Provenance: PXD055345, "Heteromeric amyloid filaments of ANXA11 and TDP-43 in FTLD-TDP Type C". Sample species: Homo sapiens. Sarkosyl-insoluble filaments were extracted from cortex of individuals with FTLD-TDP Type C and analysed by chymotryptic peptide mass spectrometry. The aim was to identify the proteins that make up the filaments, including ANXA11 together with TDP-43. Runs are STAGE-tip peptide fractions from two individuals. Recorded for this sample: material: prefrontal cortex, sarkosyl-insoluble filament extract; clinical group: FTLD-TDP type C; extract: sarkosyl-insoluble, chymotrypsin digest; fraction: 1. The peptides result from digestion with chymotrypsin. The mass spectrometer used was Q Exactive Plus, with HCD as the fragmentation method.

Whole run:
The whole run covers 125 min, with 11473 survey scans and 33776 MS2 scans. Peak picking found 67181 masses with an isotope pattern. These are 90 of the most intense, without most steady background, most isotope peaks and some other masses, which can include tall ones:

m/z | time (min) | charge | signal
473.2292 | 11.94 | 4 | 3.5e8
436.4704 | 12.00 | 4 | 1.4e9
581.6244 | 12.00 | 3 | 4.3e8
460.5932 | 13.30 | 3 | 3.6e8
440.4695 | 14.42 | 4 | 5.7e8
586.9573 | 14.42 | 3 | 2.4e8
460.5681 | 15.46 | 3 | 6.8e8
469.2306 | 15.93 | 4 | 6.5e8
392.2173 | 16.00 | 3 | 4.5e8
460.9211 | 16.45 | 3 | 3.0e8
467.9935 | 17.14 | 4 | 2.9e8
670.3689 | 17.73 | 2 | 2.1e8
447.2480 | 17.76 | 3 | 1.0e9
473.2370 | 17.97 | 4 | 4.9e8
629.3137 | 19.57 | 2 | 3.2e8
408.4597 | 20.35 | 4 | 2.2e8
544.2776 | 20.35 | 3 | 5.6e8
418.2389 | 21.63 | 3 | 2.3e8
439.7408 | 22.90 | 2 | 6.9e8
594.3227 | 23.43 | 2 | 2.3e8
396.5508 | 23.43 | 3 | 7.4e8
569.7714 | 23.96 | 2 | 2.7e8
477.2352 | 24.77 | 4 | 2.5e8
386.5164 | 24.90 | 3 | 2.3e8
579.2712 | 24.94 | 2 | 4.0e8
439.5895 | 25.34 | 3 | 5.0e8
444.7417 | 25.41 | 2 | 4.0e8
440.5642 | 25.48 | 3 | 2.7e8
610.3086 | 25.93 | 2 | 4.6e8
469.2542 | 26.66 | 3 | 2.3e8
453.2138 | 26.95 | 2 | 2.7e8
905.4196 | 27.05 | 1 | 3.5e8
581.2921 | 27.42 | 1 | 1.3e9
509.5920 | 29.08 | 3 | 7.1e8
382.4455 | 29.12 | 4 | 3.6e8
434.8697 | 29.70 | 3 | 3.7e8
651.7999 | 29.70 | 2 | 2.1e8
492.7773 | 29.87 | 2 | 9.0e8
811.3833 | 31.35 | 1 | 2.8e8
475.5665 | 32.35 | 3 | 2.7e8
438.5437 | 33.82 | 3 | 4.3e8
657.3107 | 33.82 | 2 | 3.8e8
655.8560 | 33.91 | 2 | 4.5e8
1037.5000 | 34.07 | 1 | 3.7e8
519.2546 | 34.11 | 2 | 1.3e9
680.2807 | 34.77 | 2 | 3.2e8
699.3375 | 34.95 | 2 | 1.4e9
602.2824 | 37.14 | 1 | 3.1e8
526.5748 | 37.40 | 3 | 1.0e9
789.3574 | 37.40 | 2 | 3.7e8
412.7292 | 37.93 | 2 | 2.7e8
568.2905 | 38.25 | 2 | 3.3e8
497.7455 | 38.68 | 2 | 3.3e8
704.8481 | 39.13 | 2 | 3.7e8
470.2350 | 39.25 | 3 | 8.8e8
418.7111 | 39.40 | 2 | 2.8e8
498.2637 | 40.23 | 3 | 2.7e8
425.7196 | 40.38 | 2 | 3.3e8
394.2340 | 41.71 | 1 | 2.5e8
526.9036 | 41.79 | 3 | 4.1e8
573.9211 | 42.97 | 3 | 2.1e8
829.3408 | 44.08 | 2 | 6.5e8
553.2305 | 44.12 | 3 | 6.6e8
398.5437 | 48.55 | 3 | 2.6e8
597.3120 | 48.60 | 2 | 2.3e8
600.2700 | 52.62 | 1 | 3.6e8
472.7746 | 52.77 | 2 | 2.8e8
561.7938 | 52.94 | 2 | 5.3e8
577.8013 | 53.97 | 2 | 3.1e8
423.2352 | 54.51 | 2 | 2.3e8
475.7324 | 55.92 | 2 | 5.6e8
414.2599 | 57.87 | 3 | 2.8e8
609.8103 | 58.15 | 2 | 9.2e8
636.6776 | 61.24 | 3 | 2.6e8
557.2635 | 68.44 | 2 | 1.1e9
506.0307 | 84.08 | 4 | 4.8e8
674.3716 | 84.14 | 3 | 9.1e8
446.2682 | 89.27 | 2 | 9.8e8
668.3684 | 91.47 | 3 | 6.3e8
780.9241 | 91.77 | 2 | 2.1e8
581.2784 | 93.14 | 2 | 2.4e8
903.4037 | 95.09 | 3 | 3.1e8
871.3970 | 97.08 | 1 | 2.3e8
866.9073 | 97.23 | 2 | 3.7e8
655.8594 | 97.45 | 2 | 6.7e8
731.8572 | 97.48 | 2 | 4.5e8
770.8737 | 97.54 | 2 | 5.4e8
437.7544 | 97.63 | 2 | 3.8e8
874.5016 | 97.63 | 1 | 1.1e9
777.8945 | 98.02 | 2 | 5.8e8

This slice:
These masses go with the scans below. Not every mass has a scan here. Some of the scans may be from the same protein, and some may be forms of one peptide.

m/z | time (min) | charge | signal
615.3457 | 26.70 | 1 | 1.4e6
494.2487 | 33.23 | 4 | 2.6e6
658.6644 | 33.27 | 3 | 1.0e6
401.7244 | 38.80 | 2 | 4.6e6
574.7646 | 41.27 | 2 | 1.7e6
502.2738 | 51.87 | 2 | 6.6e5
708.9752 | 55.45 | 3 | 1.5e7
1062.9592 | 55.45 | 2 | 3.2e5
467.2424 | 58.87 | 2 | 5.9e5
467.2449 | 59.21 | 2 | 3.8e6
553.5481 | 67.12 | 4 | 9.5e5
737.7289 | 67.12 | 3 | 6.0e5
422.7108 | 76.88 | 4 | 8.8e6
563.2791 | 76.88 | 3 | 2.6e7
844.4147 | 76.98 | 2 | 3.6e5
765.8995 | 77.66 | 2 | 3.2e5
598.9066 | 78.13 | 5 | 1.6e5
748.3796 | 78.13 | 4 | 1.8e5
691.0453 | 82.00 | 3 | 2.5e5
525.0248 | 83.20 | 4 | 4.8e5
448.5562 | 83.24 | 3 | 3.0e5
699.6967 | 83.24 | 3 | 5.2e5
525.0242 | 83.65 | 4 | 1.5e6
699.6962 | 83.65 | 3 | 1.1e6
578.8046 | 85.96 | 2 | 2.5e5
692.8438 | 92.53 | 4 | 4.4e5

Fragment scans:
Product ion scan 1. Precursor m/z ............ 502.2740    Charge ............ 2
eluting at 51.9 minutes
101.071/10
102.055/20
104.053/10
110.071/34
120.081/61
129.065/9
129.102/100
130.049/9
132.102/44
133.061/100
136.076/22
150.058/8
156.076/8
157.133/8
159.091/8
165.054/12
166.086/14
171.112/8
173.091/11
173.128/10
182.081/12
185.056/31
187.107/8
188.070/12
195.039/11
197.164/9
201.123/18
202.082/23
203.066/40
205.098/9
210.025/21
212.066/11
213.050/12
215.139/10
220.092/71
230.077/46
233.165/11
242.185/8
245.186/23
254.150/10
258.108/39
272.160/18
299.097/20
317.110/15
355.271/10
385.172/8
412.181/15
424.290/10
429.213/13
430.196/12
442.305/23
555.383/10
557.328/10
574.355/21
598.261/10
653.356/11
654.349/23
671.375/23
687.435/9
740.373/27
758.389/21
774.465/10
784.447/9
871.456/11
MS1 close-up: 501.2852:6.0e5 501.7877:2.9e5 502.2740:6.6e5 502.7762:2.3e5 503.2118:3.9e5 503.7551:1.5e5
Proposed sequence: DNSLKIISN, probability 99%
Source protein: Glyceraldehyde-3-phosphate dehydrogenase (GAPDH, P04406)
Fragment annotation:
133.061,y1
220.092,y2
230.077,b2
203.066,y2-NH3
671.375,b6
654.349,b6-NH3
442.305,int SLKI
202.082,a2
574.355,y5
299.097,b3-H2O
412.181,b4-H2O
317.110,b3
213.050,b2-NH3
430.196,b4
212.066,b2-H2O
653.356,b6-H2O
774.465,y7
355.271,int LKI
557.328,y5-NH3
784.447,b7
687.435,y6

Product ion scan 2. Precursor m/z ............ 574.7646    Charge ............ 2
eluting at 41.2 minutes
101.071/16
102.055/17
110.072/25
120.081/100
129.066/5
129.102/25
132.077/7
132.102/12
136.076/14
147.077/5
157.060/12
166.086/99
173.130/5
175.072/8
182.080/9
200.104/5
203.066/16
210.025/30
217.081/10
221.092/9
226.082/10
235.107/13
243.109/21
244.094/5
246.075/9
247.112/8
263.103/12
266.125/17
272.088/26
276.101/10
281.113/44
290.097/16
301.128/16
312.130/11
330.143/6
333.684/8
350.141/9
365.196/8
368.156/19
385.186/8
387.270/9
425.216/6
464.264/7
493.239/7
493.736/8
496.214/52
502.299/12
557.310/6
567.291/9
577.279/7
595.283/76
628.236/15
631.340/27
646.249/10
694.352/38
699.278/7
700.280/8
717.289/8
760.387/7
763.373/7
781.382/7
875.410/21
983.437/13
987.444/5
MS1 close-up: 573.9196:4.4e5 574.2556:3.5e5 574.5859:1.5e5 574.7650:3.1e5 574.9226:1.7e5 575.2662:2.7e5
Proposed sequence: TEHQVVSSDF, probability 99%
Source protein: Glyceraldehyde-3-phosphate dehydrogenase (GAPDH, P04406)
Fragment annotation:
120.081,Imm-F
166.086,y1
595.283,b5
496.214,b4
281.113,y2
694.352,b6
272.088,int SSD-H2O
110.072,Imm-H
368.156,b3
266.125,int HQ
102.055,Imm-E
101.071,Imm-Q
203.066,int SD
290.097,int SSD
983.437,b9
157.060,int SS-H2O
263.103,y2-H2O
567.291,a5
365.196,int HQV
175.072,int SS
781.382,b7
763.373,b7-H2O
464.264,int HQVV
147.077,int SS-CO

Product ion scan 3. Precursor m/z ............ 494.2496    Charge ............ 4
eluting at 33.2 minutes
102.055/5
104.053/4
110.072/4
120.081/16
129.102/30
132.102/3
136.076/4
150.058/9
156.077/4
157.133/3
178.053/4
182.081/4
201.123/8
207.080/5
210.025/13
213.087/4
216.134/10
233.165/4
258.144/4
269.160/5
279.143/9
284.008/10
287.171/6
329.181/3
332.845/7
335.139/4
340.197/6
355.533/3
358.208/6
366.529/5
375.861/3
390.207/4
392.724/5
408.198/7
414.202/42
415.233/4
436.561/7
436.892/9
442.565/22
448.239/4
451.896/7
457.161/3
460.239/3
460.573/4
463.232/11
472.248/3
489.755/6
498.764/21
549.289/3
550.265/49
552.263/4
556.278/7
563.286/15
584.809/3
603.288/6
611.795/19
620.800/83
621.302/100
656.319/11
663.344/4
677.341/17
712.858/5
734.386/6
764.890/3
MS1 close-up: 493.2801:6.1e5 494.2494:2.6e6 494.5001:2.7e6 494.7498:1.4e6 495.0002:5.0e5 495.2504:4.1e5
Proposed sequence: ERRDVKPDEDLASKAGGM, probability 99%
Source protein: SRC kinase signaling inhibitor 1 (SRCIN1, Q9C0H9)
Fragment annotation:
621.302,y7
620.800,b10^2+
550.265,y6
414.202,b10^3+
498.764,b8^2+
611.795,b10-H2O^2+
677.341,b11^2+
563.286,b9^2+
463.232,y5
216.134,int SK
279.143,b4^2+
150.058,y1
332.845,b8^3+
451.896,b11^3+
358.208,int ASKA
603.288,y7-H2O
734.386,y8
287.171,int ASK
269.160,int ASK-H2O
207.080,y2
102.055,a1
392.724,b6^2+
712.858,b12^2+
213.087,int PD
104.053,Imm-M
335.139,y4
375.861,b9^3+

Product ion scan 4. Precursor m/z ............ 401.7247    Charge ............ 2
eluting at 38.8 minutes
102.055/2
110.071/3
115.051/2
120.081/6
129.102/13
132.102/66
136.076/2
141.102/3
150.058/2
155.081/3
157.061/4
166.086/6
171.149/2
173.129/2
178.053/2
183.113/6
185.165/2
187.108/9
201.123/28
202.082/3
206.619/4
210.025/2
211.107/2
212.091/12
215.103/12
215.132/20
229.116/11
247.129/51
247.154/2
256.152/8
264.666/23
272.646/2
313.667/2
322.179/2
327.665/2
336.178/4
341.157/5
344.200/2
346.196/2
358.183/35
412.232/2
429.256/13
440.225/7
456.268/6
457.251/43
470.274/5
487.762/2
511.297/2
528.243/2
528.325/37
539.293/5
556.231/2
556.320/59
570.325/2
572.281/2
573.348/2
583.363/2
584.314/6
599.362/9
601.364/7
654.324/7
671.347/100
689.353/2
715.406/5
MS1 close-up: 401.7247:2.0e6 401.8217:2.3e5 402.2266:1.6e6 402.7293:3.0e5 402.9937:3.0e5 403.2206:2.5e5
Proposed sequence: SNRVVDL, probability 99%
Source protein: Glyceraldehyde-3-phosphate dehydrogenase (GAPDH, P04406)
Fragment annotation:
671.347,b6
132.102,y1
556.320,b5
247.129,y2
457.251,b4
528.325,a5
358.183,b3
429.256,a4
215.103,int VD
229.116,y2-H2O
187.108,int VD-CO
601.364,y5
654.324,b6-NH3
440.225,b4-NH3
341.157,b3-NH3
715.406,y6
470.274,int RVVD
539.293,b5-NH3
336.178,b6^2+
202.082,b2
346.196,y3
327.665,b6-NH3^2+

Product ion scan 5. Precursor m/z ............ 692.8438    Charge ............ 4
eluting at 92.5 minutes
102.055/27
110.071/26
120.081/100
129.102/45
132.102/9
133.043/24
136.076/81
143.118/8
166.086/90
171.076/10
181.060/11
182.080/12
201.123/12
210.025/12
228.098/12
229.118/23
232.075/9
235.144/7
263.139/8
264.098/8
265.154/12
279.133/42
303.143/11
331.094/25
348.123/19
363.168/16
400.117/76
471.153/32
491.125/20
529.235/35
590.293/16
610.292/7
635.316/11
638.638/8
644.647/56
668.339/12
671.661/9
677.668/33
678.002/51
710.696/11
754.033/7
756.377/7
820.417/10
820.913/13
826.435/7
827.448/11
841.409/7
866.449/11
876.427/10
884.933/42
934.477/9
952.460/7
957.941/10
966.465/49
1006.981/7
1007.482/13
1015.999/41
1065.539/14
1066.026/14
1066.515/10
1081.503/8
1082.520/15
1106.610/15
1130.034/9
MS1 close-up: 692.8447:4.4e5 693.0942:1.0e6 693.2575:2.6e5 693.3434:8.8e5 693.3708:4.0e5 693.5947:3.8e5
Proposed sequence: QERDPSKIKWGDAGAEYVVESTGVF, probability 90%
Source protein: Glyceraldehyde-3-phosphate dehydrogenase (GAPDH, P04406)
Fragment annotation:
120.081,Imm-F
166.086,y1
136.076,Imm-Y
644.647,b17^3+
678.002,b18^3+ 13C
966.465,b17^2+
884.933,b16^2+
1015.999,b18^2+
529.235,b4
677.668,b18^3+
102.055,Imm-E
229.118,int VE
590.293,b16^3+
1065.539,b19^2+
1007.482,b18-NH3^2+
820.913,b15^2+ 13C
265.154,y2
201.123,int VE-CO
710.696,b19^3+
820.417,b15^2+
957.941,b17-NH3^2+
876.427,b16-NH3^2+
263.139,int YV
235.144,int YV-CO
756.377,b13^2+
841.409,b7
1006.981,b18-H2O^2+

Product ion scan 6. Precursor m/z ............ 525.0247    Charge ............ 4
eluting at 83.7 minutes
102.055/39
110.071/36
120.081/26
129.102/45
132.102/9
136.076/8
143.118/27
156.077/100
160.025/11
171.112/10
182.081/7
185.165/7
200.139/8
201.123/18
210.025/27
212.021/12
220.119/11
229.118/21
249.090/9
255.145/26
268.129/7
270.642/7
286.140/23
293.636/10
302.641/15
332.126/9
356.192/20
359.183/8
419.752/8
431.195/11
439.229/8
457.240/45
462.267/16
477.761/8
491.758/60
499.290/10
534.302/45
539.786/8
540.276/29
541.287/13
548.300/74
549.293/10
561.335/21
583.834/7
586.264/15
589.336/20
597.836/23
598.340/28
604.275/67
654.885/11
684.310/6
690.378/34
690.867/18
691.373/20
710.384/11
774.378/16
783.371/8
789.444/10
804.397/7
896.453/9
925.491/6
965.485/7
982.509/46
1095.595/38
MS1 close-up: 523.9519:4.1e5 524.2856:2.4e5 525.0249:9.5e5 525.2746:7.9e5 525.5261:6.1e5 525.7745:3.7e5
Proposed sequence: AKVIHDNFGIVEGLM[Oxidation]TTVH, probability 98%
Source protein: Glyceraldehyde-3-phosphate dehydrogenase (GAPDH, P04406)
Fragment annotation:
156.077,y1
548.300,b10^2+
604.275,y5
491.758,b9^2+
982.509,b9
457.240,y4
102.055,Imm-E
1095.595,b10
110.071,Imm-H
540.276,y5-CH4SO
598.340,b11^2+ 13C
143.118,int GI-CO
255.145,y2
120.081,Imm-F
597.836,b11^2+
286.140,int VEG
229.118,int VE
356.192,y3
691.373,b13^2+ 13C
201.123,int TV
690.867,b13^2+
774.378,y7
586.264,y5-H2O
302.641,y5^2+
710.384,y7-CH4SO
220.119,y4-H2O^2+
171.112,int GI
293.636,y5-H2O^2+
249.090,int M[Oxidation]T
539.786,b10-NH3^2+
200.139,b2
359.183,y6^2+
439.229,y4-H2O
268.129,int VEG-H2O
965.485,b9-NH3
270.642,y5-CH4SO^2+
925.491,b8

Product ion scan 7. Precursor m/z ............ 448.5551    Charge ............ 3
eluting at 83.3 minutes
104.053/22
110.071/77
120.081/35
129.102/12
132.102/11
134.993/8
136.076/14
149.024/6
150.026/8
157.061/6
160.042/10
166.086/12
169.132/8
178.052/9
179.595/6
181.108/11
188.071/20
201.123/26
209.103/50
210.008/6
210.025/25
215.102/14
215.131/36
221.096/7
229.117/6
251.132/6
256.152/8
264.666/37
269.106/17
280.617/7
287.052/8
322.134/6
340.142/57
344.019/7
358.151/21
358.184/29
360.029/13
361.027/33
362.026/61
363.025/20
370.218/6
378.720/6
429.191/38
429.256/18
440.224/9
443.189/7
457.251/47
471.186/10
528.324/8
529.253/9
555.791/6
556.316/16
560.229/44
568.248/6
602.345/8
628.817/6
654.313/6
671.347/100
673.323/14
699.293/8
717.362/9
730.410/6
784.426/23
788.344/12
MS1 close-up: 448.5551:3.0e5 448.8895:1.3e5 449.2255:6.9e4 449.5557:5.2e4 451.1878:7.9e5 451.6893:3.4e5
Against scan 4, the neutral mass is about 541.21 Da heavier. The peaks in common include scan 4's b3, b4, b5 and b6. Shifted by that mass: scan 4's y1 to 673.323 (y6 here), y2 to 788.344 (y7 here).
Proposed sequence: SNRVVDLMAHMA, probability 99%
Source protein: Glyceraldehyde-3-phosphate dehydrogenase (GAPDH, P04406)
Fragment annotation:
671.347,b6
110.071,Imm-H
340.142,y3-H2O
209.103,int AH
457.251,b4
560.229,y5
429.191,y4
358.184,b3
201.123,int DL-CO
784.426,b7
104.053,Imm-M
358.151,y3
429.256,a4
269.106,int HM
556.316,b5
215.102,y4^2+
673.323,y6
788.344,y7
181.108,int AH-CO
471.186,int MAHM
440.224,b4-NH3
528.324,a5
221.096,y2
280.617,y5^2+
654.313,b6-NH3
370.218,int NRV
179.595,b3^2+
229.117,int DL
628.817,y11^2+

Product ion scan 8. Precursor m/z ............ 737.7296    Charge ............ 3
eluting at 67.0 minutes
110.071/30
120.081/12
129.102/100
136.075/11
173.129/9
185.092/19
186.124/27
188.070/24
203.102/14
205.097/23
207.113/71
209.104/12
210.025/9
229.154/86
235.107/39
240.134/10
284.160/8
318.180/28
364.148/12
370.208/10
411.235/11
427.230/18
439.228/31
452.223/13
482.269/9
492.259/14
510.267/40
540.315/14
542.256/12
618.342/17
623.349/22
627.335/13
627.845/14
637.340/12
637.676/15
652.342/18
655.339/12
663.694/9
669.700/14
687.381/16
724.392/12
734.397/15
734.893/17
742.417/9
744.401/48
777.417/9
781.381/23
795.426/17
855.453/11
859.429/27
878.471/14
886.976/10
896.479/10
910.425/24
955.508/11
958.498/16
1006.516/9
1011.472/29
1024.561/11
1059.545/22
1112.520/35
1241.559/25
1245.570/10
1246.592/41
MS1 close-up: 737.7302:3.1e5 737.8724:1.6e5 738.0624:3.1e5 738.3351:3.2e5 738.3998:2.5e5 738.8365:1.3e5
Proposed sequence: TTVHAITATQKTVDGPSGKLW, probability 99%
Source protein: Glyceraldehyde-3-phosphate dehydrogenase (GAPDH, P04406)
Fragment annotation:
744.401,y7
510.267,b5
439.228,b4
110.071,Imm-H
318.180,y2
859.429,y8
205.097,y1
623.349,b6
1059.545,y10
185.092,b2-H2O
795.426,b8
734.893,b14^2+ 13C
618.342,b12-H2O^2+
958.498,y9
687.381,y6
637.676,y18^3+ 13C
734.397,b14^2+
203.102,b2
492.259,b5-H2O
878.471,b9-H2O
724.392,b7
637.340,y18^3+
411.235,a4
955.508,y18^2+
886.976,y17^2+
896.479,b9
370.208,int PSGK
1006.516,b10-H2O
777.417,b8-H2O
482.269,a5
284.160,b3-H2O

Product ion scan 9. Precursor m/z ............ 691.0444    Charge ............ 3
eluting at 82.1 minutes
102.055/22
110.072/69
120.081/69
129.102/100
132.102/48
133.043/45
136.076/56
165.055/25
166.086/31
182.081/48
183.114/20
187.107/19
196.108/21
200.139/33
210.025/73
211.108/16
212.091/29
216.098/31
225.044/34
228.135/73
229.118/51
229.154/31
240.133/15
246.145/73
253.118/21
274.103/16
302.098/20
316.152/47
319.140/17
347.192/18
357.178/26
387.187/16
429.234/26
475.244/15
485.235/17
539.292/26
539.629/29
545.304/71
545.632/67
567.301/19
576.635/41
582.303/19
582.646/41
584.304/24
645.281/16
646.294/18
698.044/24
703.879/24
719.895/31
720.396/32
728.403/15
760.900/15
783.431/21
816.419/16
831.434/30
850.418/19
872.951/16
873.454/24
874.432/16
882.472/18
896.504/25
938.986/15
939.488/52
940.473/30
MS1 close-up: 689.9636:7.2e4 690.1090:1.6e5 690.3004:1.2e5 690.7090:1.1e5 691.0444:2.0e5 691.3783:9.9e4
Proposed sequence: unassigned

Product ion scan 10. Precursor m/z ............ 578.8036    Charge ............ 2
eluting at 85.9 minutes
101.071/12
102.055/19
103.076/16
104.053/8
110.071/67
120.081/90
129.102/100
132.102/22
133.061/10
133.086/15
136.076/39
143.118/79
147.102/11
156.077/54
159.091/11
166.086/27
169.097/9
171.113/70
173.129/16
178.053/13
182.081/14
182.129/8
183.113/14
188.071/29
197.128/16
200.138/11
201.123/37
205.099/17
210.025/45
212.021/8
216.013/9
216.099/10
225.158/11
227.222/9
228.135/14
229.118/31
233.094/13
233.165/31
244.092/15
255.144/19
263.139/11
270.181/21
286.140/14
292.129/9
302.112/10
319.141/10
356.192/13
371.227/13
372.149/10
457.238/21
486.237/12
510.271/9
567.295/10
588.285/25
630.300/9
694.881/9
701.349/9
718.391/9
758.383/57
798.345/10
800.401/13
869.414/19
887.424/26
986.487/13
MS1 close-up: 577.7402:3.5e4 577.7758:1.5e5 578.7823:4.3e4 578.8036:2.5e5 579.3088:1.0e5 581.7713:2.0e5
Against scan 6, the neutral mass is about 940.48 Da lighter. Shared peaks include that scan's y1, y2, y3 and y4.
Proposed sequence: GIVEGLMTTVH, probability 99%
Source protein: Glyceraldehyde-3-phosphate dehydrogenase (GAPDH, P04406) (or a close relative)
Fragment annotation:
143.118,a2
171.113,b2
110.071,Imm-H
758.383,y7
156.077,y1
887.424,y8
588.285,y5
457.238,y4
270.181,b3
255.144,y2
869.414,y8-H2O
102.055,Imm-E
286.140,int VEG
986.487,y9
356.192,y3
104.053,Imm-M

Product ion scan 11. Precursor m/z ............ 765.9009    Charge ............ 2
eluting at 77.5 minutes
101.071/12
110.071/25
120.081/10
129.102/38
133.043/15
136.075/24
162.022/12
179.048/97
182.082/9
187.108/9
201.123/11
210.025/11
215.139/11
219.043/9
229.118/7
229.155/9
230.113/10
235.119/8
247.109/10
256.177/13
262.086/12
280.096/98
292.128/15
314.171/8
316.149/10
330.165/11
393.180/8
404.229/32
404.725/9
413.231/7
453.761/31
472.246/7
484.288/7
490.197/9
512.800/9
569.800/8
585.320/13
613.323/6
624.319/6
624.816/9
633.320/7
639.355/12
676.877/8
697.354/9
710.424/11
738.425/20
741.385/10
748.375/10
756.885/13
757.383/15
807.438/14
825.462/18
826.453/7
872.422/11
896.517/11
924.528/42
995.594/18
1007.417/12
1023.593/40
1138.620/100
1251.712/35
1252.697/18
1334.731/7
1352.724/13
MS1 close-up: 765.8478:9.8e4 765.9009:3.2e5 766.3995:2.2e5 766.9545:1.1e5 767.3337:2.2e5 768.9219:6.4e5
Proposed sequence: RVPTANVSVVDLTC[Carbamidomethyl], probability 99%
Source protein: Glyceraldehyde-3-phosphate dehydrogenase (GAPDH, P04406)
Fragment annotation:
1138.620,b11
280.096,y2
179.048,y1
924.528,b9
1023.593,b10
1251.712,b12
404.229,b8-H2O^2+
453.761,b9-H2O^2+
738.425,b7
995.594,a10
825.462,b8
133.043,Imm-C(cam)
757.383,precursor-NH3^2+
256.177,b2
639.355,b6
262.086,y2-H2O
201.123,int DL-CO
215.139,int LT
330.165,int DLT
187.108,int VS
490.197,y4-H2O
676.877,b13^2+
393.180,y3
314.171,int VVD
413.231,b8^2+
1334.731,b13-H2O
229.118,int DL

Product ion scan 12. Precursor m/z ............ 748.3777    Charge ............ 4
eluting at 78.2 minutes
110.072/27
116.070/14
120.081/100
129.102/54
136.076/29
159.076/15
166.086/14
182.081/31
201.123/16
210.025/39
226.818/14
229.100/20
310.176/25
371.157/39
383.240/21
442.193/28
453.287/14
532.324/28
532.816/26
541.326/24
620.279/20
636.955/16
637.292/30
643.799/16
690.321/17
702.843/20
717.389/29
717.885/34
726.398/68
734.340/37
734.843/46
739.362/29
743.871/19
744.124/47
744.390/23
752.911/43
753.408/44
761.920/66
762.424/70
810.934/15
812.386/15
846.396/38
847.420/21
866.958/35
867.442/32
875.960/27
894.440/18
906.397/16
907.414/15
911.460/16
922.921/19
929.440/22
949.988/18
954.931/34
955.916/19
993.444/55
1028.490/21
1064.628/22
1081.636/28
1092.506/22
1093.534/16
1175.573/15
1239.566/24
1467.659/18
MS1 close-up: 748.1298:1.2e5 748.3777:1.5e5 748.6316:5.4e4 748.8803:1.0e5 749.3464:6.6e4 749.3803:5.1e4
Proposed sequence: QGGAKRVIISAPSADAPMFVM[Oxidation]GVNHEKY as its M+1 isotope, probability 90%
Source protein: Glyceraldehyde-3-phosphate dehydrogenase (GAPDH, P04406)
Fragment annotation:
120.081,Imm-F
762.424,b16^2+ 13C
726.398,b15^2+
761.920,b16^2+
993.444,y8
744.124,precursor-NH3^4+ 13C
734.843,y12^2+ 13C
753.408,b16-NH3^2+
752.911,b16-H2O^2+
371.157,int PSAD
846.396,y7
734.340,y12^2+
866.958,b18-H2O^2+
717.885,b15-NH3^2+
954.931,y17^2+
867.442,b18-NH3^2+
182.081,y1
637.292,y17^3+ 13C
717.389,b15-H2O^2+
136.076,Imm-Y
442.193,int PSADA
532.324,b11-H2O^2+
1081.636,b11
875.960,b18^2+
110.072,Imm-H
532.816,b11-NH3^2+
310.176,y2
1239.566,y10
541.326,b11^2+
1092.506,y9
929.440,y8-CH4SO
1064.628,b11-NH3
229.100,int PM
743.871,precursor-NH3^4+
1467.659,y12
690.321,y5
201.123,int IS
636.955,y17^3+
906.397,y16^2+
1175.573,y10-CH4SO
159.076,int SA
453.287,b9-H2O^2+

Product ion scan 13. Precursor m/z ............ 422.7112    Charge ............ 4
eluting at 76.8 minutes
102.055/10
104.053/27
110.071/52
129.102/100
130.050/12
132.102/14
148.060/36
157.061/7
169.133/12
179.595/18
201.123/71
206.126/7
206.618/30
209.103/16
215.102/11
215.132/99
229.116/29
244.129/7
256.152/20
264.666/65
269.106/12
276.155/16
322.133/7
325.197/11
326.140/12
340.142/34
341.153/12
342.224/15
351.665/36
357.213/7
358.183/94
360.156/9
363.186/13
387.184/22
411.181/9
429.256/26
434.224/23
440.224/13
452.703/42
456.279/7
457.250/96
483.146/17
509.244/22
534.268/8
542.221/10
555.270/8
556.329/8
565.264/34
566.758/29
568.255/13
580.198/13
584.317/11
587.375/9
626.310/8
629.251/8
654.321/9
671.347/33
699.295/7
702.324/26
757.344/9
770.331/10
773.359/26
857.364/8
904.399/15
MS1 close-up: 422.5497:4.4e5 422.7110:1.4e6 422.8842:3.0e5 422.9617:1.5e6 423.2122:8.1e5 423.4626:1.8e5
Compared with scan 7, this peptide measures about 344.17 Da heavier. Recurring here: that scan's b3, b3^2+, b4 and b6. Shifted by that mass, divided by the ion's charge: scan 7's y2 to 565.264 (y5 here), y3 to 702.324 (y6 here), y4 to 773.359 (y7 here), y4^2+ to 387.184 (y7^2+ here), y5 to 904.399 (y8 here).
Proposed sequence: SNRVVDLMAHMASKE, probability 99%
Source protein: Glyceraldehyde-3-phosphate dehydrogenase (GAPDH, P04406)
Fragment annotation:
457.250,b4
358.183,b3
201.123,int DL-CO
110.071,Imm-H
452.703,y8^2+
148.060,y1
351.665,y6^2+
565.264,y5
340.142,int MAH
671.347,b6
229.116,int DL
566.758,y10^2+
104.053,Imm-M
773.359,y7
702.324,y6
429.256,a4
434.224,y4
387.184,y7^2+
509.244,y9^2+
179.595,b3^2+
209.103,y4-NH3^2+
276.155,y2
904.399,y8
440.224,b4-NH3
363.186,y3
341.153,b3-NH3
130.050,y1-H2O
269.106,int HM
215.102,int VD
102.055,Imm-E
360.156,int DLM
411.181,int AHMA
654.321,b6-NH3
534.268,y14^3+

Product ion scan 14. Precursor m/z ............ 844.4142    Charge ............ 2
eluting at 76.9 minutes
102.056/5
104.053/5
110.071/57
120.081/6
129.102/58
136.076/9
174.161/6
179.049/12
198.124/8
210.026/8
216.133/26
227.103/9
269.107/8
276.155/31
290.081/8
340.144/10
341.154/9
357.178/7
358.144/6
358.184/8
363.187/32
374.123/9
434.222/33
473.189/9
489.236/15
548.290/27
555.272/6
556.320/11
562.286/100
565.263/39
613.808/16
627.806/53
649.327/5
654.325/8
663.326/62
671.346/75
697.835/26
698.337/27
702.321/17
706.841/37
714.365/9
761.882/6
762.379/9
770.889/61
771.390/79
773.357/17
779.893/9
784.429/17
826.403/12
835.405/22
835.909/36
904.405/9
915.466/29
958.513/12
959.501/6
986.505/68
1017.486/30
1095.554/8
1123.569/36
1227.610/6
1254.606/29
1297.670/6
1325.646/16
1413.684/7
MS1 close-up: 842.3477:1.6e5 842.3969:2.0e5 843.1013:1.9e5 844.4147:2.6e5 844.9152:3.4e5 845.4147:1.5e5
Same neutral mass as scan 13, in a different charge state and at about the same time. The peaks in common include that scan's b6, y2, y3, y4, y5, y6, y7 and y8.
Proposed sequence: SNRVVDLMAHMASKE, probability 99%
Source protein: Glyceraldehyde-3-phosphate dehydrogenase (GAPDH, P04406)
Fragment annotation:
562.286,b10^2+
771.390,b14^2+ 13C
671.346,b6
986.505,b9
663.326,b12^2+
770.889,b14^2+
110.071,Imm-H
627.806,b11^2+
565.263,y5
706.841,b13^2+
835.909,precursor-NH3^2+
1123.569,b10
434.222,y4
363.187,y3
276.155,y2
1017.486,y9
915.466,b8
1254.606,b11
698.337,b13-H2O^2+ 13C
216.133,int SK
697.835,b13-H2O^2+
835.405,precursor-H2O^2+
773.357,y7
702.321,y6
784.429,b7
1325.646,b12
958.513,a9
556.320,b5
340.144,int MAH
341.154,b3-NH3
904.405,y8
762.379,b14-NH3^2+
269.107,int HM
198.124,int SK-H2O
654.325,b6-NH3
358.184,b3
761.882,b14-H2O^2+
102.056,Imm-E
104.053,Imm-M

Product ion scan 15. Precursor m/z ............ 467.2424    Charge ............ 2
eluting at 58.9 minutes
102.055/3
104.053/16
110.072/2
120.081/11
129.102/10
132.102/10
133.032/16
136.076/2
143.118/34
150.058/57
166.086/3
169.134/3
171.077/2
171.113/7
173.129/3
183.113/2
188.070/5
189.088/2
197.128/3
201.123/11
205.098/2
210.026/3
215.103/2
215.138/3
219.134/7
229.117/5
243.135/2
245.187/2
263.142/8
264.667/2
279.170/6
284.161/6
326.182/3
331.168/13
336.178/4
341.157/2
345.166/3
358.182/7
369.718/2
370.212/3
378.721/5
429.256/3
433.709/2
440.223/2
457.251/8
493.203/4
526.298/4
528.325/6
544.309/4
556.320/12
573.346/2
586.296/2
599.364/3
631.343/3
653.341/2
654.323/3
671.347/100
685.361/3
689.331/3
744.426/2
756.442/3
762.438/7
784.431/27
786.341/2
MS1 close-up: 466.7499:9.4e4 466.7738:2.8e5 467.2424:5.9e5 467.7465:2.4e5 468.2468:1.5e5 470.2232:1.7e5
Against scan 4, the neutral mass is about 131.04 Da heavier. Shared peaks include that scan's b3, b4, b5, b6 and b6^2+. Shifted by that mass: scan 4's y1 to 263.142 (y2 here).
Proposed sequence: SNRVVDLM, probability 99%
Source protein: Glyceraldehyde-3-phosphate dehydrogenase (GAPDH, P04406)
Fragment annotation:
671.347,b6
150.058,y1
784.431,b7
104.053,Imm-M
556.320,b5
201.123,int DL-CO
263.142,y2
457.251,b4
358.182,b3
528.325,a5
229.117,int DL
336.178,b6^2+
429.256,a4
654.323,b6-NH3
215.103,int VD
341.157,b3-NH3
440.223,b4-NH3
653.341,b6-H2O

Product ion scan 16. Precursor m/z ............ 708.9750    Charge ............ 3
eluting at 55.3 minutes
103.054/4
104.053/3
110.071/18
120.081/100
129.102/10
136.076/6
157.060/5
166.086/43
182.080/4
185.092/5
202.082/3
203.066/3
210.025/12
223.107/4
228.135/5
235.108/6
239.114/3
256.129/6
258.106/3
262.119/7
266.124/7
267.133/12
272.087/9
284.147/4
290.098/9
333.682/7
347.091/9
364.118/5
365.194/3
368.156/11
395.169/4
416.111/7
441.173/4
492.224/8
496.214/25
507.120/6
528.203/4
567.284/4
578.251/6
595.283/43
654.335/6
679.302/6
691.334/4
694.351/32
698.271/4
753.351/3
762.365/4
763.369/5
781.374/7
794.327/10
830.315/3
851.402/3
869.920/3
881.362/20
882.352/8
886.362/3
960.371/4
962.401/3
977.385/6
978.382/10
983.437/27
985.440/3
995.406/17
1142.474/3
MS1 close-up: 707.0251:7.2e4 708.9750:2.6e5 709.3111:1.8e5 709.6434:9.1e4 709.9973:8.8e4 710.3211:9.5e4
Against scan 2, the neutral mass is about 976.39 Da heavier. The peaks in common include scan 2's b3, b4, b5, b6, b7, b9 and y1.
Proposed sequence: TEHQVVSSDFNSDTHSSTF, probability 99%
Source protein: Glyceraldehyde-3-phosphate dehydrogenase (GAPDH, P04406)
Fragment annotation:
120.081,Imm-F
166.086,y1
595.283,b5
694.351,b6
983.437,b9
496.214,b4
881.362,y8
110.071,Imm-H
995.406,y9
267.133,y2
368.156,b3
794.327,y7
978.382,y9-NH3
272.087,int SSD-H2O
290.098,int SSD
492.224,b9^2+
266.124,int HQ
262.119,int FN
781.374,b7
679.302,y6
977.385,y9-H2O
578.251,y5
763.369,b7-H2O
228.135,int QV
441.173,int SDTH
395.169,int EHQ
567.284,a5
203.066,int SD
202.082,int NS
365.194,int HQV
239.114,int TH
1142.474,y10

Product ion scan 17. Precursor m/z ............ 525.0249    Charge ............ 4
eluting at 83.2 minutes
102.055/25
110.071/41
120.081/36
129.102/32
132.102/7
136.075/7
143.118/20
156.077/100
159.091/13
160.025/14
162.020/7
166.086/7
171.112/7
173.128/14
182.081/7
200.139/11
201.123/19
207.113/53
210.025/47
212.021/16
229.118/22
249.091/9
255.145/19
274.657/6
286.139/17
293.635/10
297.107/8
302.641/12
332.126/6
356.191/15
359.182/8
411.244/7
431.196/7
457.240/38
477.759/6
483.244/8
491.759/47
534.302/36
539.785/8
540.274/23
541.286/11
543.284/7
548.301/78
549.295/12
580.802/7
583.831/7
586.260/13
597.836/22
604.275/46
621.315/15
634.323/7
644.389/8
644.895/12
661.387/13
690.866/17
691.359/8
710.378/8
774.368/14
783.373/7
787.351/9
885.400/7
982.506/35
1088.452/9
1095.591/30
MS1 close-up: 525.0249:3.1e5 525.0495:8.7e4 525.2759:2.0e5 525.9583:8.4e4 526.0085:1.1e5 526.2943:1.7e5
Same precursor as scan 6. Recurring here: scan 6's b13^2+, y1, y2, y3, y4, y5, y5^2+ and y6^2+.
Proposed sequence: AKVIHDNFGIVEGLM[Oxidation]TTVH, probability 98%
Source protein: Glyceraldehyde-3-phosphate dehydrogenase (GAPDH, P04406)
Fragment annotation:
156.077,y1
548.301,b10^2+
491.759,b9^2+
604.275,y5
110.071,Imm-H
457.240,y4
120.081,Imm-F
982.506,b9
1095.591,b10
102.055,Imm-E
540.274,y5-CH4SO
597.836,b11^2+
229.118,int VE
143.118,int GI-CO
255.145,y2
201.123,int TV
286.139,int VEG
690.866,b13^2+
356.191,y3
173.128,int TV-CO
586.260,y5-H2O
302.641,y5^2+
200.139,b2
293.635,y5-H2O^2+
249.091,int M[Oxidation]T
483.244,b9-NH3^2+
710.378,y7-CH4SO
359.182,y6^2+
539.785,b10-NH3^2+
171.112,int GI

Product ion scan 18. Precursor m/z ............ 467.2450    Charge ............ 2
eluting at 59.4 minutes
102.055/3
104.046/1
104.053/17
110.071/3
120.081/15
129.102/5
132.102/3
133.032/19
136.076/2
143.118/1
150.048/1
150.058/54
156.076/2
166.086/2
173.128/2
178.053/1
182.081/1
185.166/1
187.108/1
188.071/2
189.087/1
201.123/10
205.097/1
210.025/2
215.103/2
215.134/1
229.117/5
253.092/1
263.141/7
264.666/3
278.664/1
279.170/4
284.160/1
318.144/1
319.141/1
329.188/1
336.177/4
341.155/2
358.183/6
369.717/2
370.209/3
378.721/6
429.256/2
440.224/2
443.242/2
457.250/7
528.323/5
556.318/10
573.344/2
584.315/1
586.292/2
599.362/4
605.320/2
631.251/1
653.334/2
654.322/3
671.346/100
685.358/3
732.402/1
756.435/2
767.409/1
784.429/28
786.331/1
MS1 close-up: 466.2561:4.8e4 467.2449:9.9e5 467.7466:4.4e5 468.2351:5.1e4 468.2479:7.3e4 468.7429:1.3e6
Same precursor as scan 15. Recurring here: scan 15's b3, b4, b5, b6, b6^2+, b7, y1 and y2.
Proposed sequence: SNRVVDLM, probability 99%
Source protein: Glyceraldehyde-3-phosphate dehydrogenase (GAPDH, P04406)
Fragment annotation:
671.346,b6
150.058,y1
784.429,b7
104.053,Imm-M
556.318,b5
201.123,int DL-CO
457.250,b4
263.141,y2
358.183,b3
528.323,a5
229.117,int DL
336.177,b6^2+
654.322,b6-NH3
429.256,a4
341.155,b3-NH3
215.103,int VD
440.224,b4-NH3
653.334,b6-H2O
756.435,a7
732.402,y6
278.664,b5^2+
187.108,int VD-CO
767.409,b7-NH3

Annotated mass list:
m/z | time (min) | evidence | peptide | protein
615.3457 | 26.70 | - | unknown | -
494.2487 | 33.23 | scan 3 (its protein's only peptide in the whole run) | ERRDVKPDEDLASKAGGM | SRCIN1 (rests on one peptide)
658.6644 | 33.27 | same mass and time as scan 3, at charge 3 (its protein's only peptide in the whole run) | ERRDVKPDEDLASKAGGM | SRCIN1 (rests on one peptide)
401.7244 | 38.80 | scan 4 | SNRVVDL | GAPDH
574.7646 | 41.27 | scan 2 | TEHQVVSSDF | GAPDH
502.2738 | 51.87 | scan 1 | DNSLKIISN | GAPDH
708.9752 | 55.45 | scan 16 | TEHQVVSSDFNSDTHSSTF | GAPDH
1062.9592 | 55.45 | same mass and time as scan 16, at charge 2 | TEHQVVSSDFNSDTHSSTF | GAPDH
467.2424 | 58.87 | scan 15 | SNRVVDLM | GAPDH
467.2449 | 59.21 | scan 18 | SNRVVDLM | GAPDH
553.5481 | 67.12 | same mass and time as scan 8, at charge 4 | TTVHAITATQKTVDGPSGKLW | GAPDH
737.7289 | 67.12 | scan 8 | TTVHAITATQKTVDGPSGKLW | GAPDH
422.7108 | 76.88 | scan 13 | SNRVVDLMAHMASKE | GAPDH
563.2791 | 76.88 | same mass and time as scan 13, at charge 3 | SNRVVDLMAHMASKE | GAPDH
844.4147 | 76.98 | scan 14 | SNRVVDLMAHMASKE | GAPDH
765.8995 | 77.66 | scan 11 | RVPTANVSVVDLTC[Carbamidomethyl] | GAPDH
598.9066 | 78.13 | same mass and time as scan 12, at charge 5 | QGGAKRVIISAPSADAPMFVM[Oxidation]GVNHEKY as its M+1 isotope | GAPDH
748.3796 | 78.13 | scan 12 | QGGAKRVIISAPSADAPMFVM[Oxidation]GVNHEKY as its M+1 isotope | GAPDH
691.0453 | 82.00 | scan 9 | unknown | -
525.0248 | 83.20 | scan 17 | AKVIHDNFGIVEGLM[Oxidation]TTVH | GAPDH
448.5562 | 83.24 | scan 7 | SNRVVDLMAHMA | GAPDH
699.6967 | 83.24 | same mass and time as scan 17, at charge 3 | AKVIHDNFGIVEGLM[Oxidation]TTVH | GAPDH
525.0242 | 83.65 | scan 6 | AKVIHDNFGIVEGLM[Oxidation]TTVH | GAPDH
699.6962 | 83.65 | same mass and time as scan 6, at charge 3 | AKVIHDNFGIVEGLM[Oxidation]TTVH | GAPDH
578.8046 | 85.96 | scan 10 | GIVEGLMTTVH | GAPDH (or a close relative)
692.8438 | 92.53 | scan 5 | QERDPSKIKWGDAGAEYVVESTGVF | GAPDH

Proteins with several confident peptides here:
- Scans 1, 2, 4, 5, 6, 7, 8, 10, 11, 12, 13, 14, 15, 16, 17 and 18: 13 peptides of Glyceraldehyde-3-phosphate dehydrogenase (GAPDH, P04406). These scans cover residues 78-102, 113-149, 161-196, 234-247, 277-295 and 321-335 of its 335 residues. 1 of the peptides could also come from a close relative.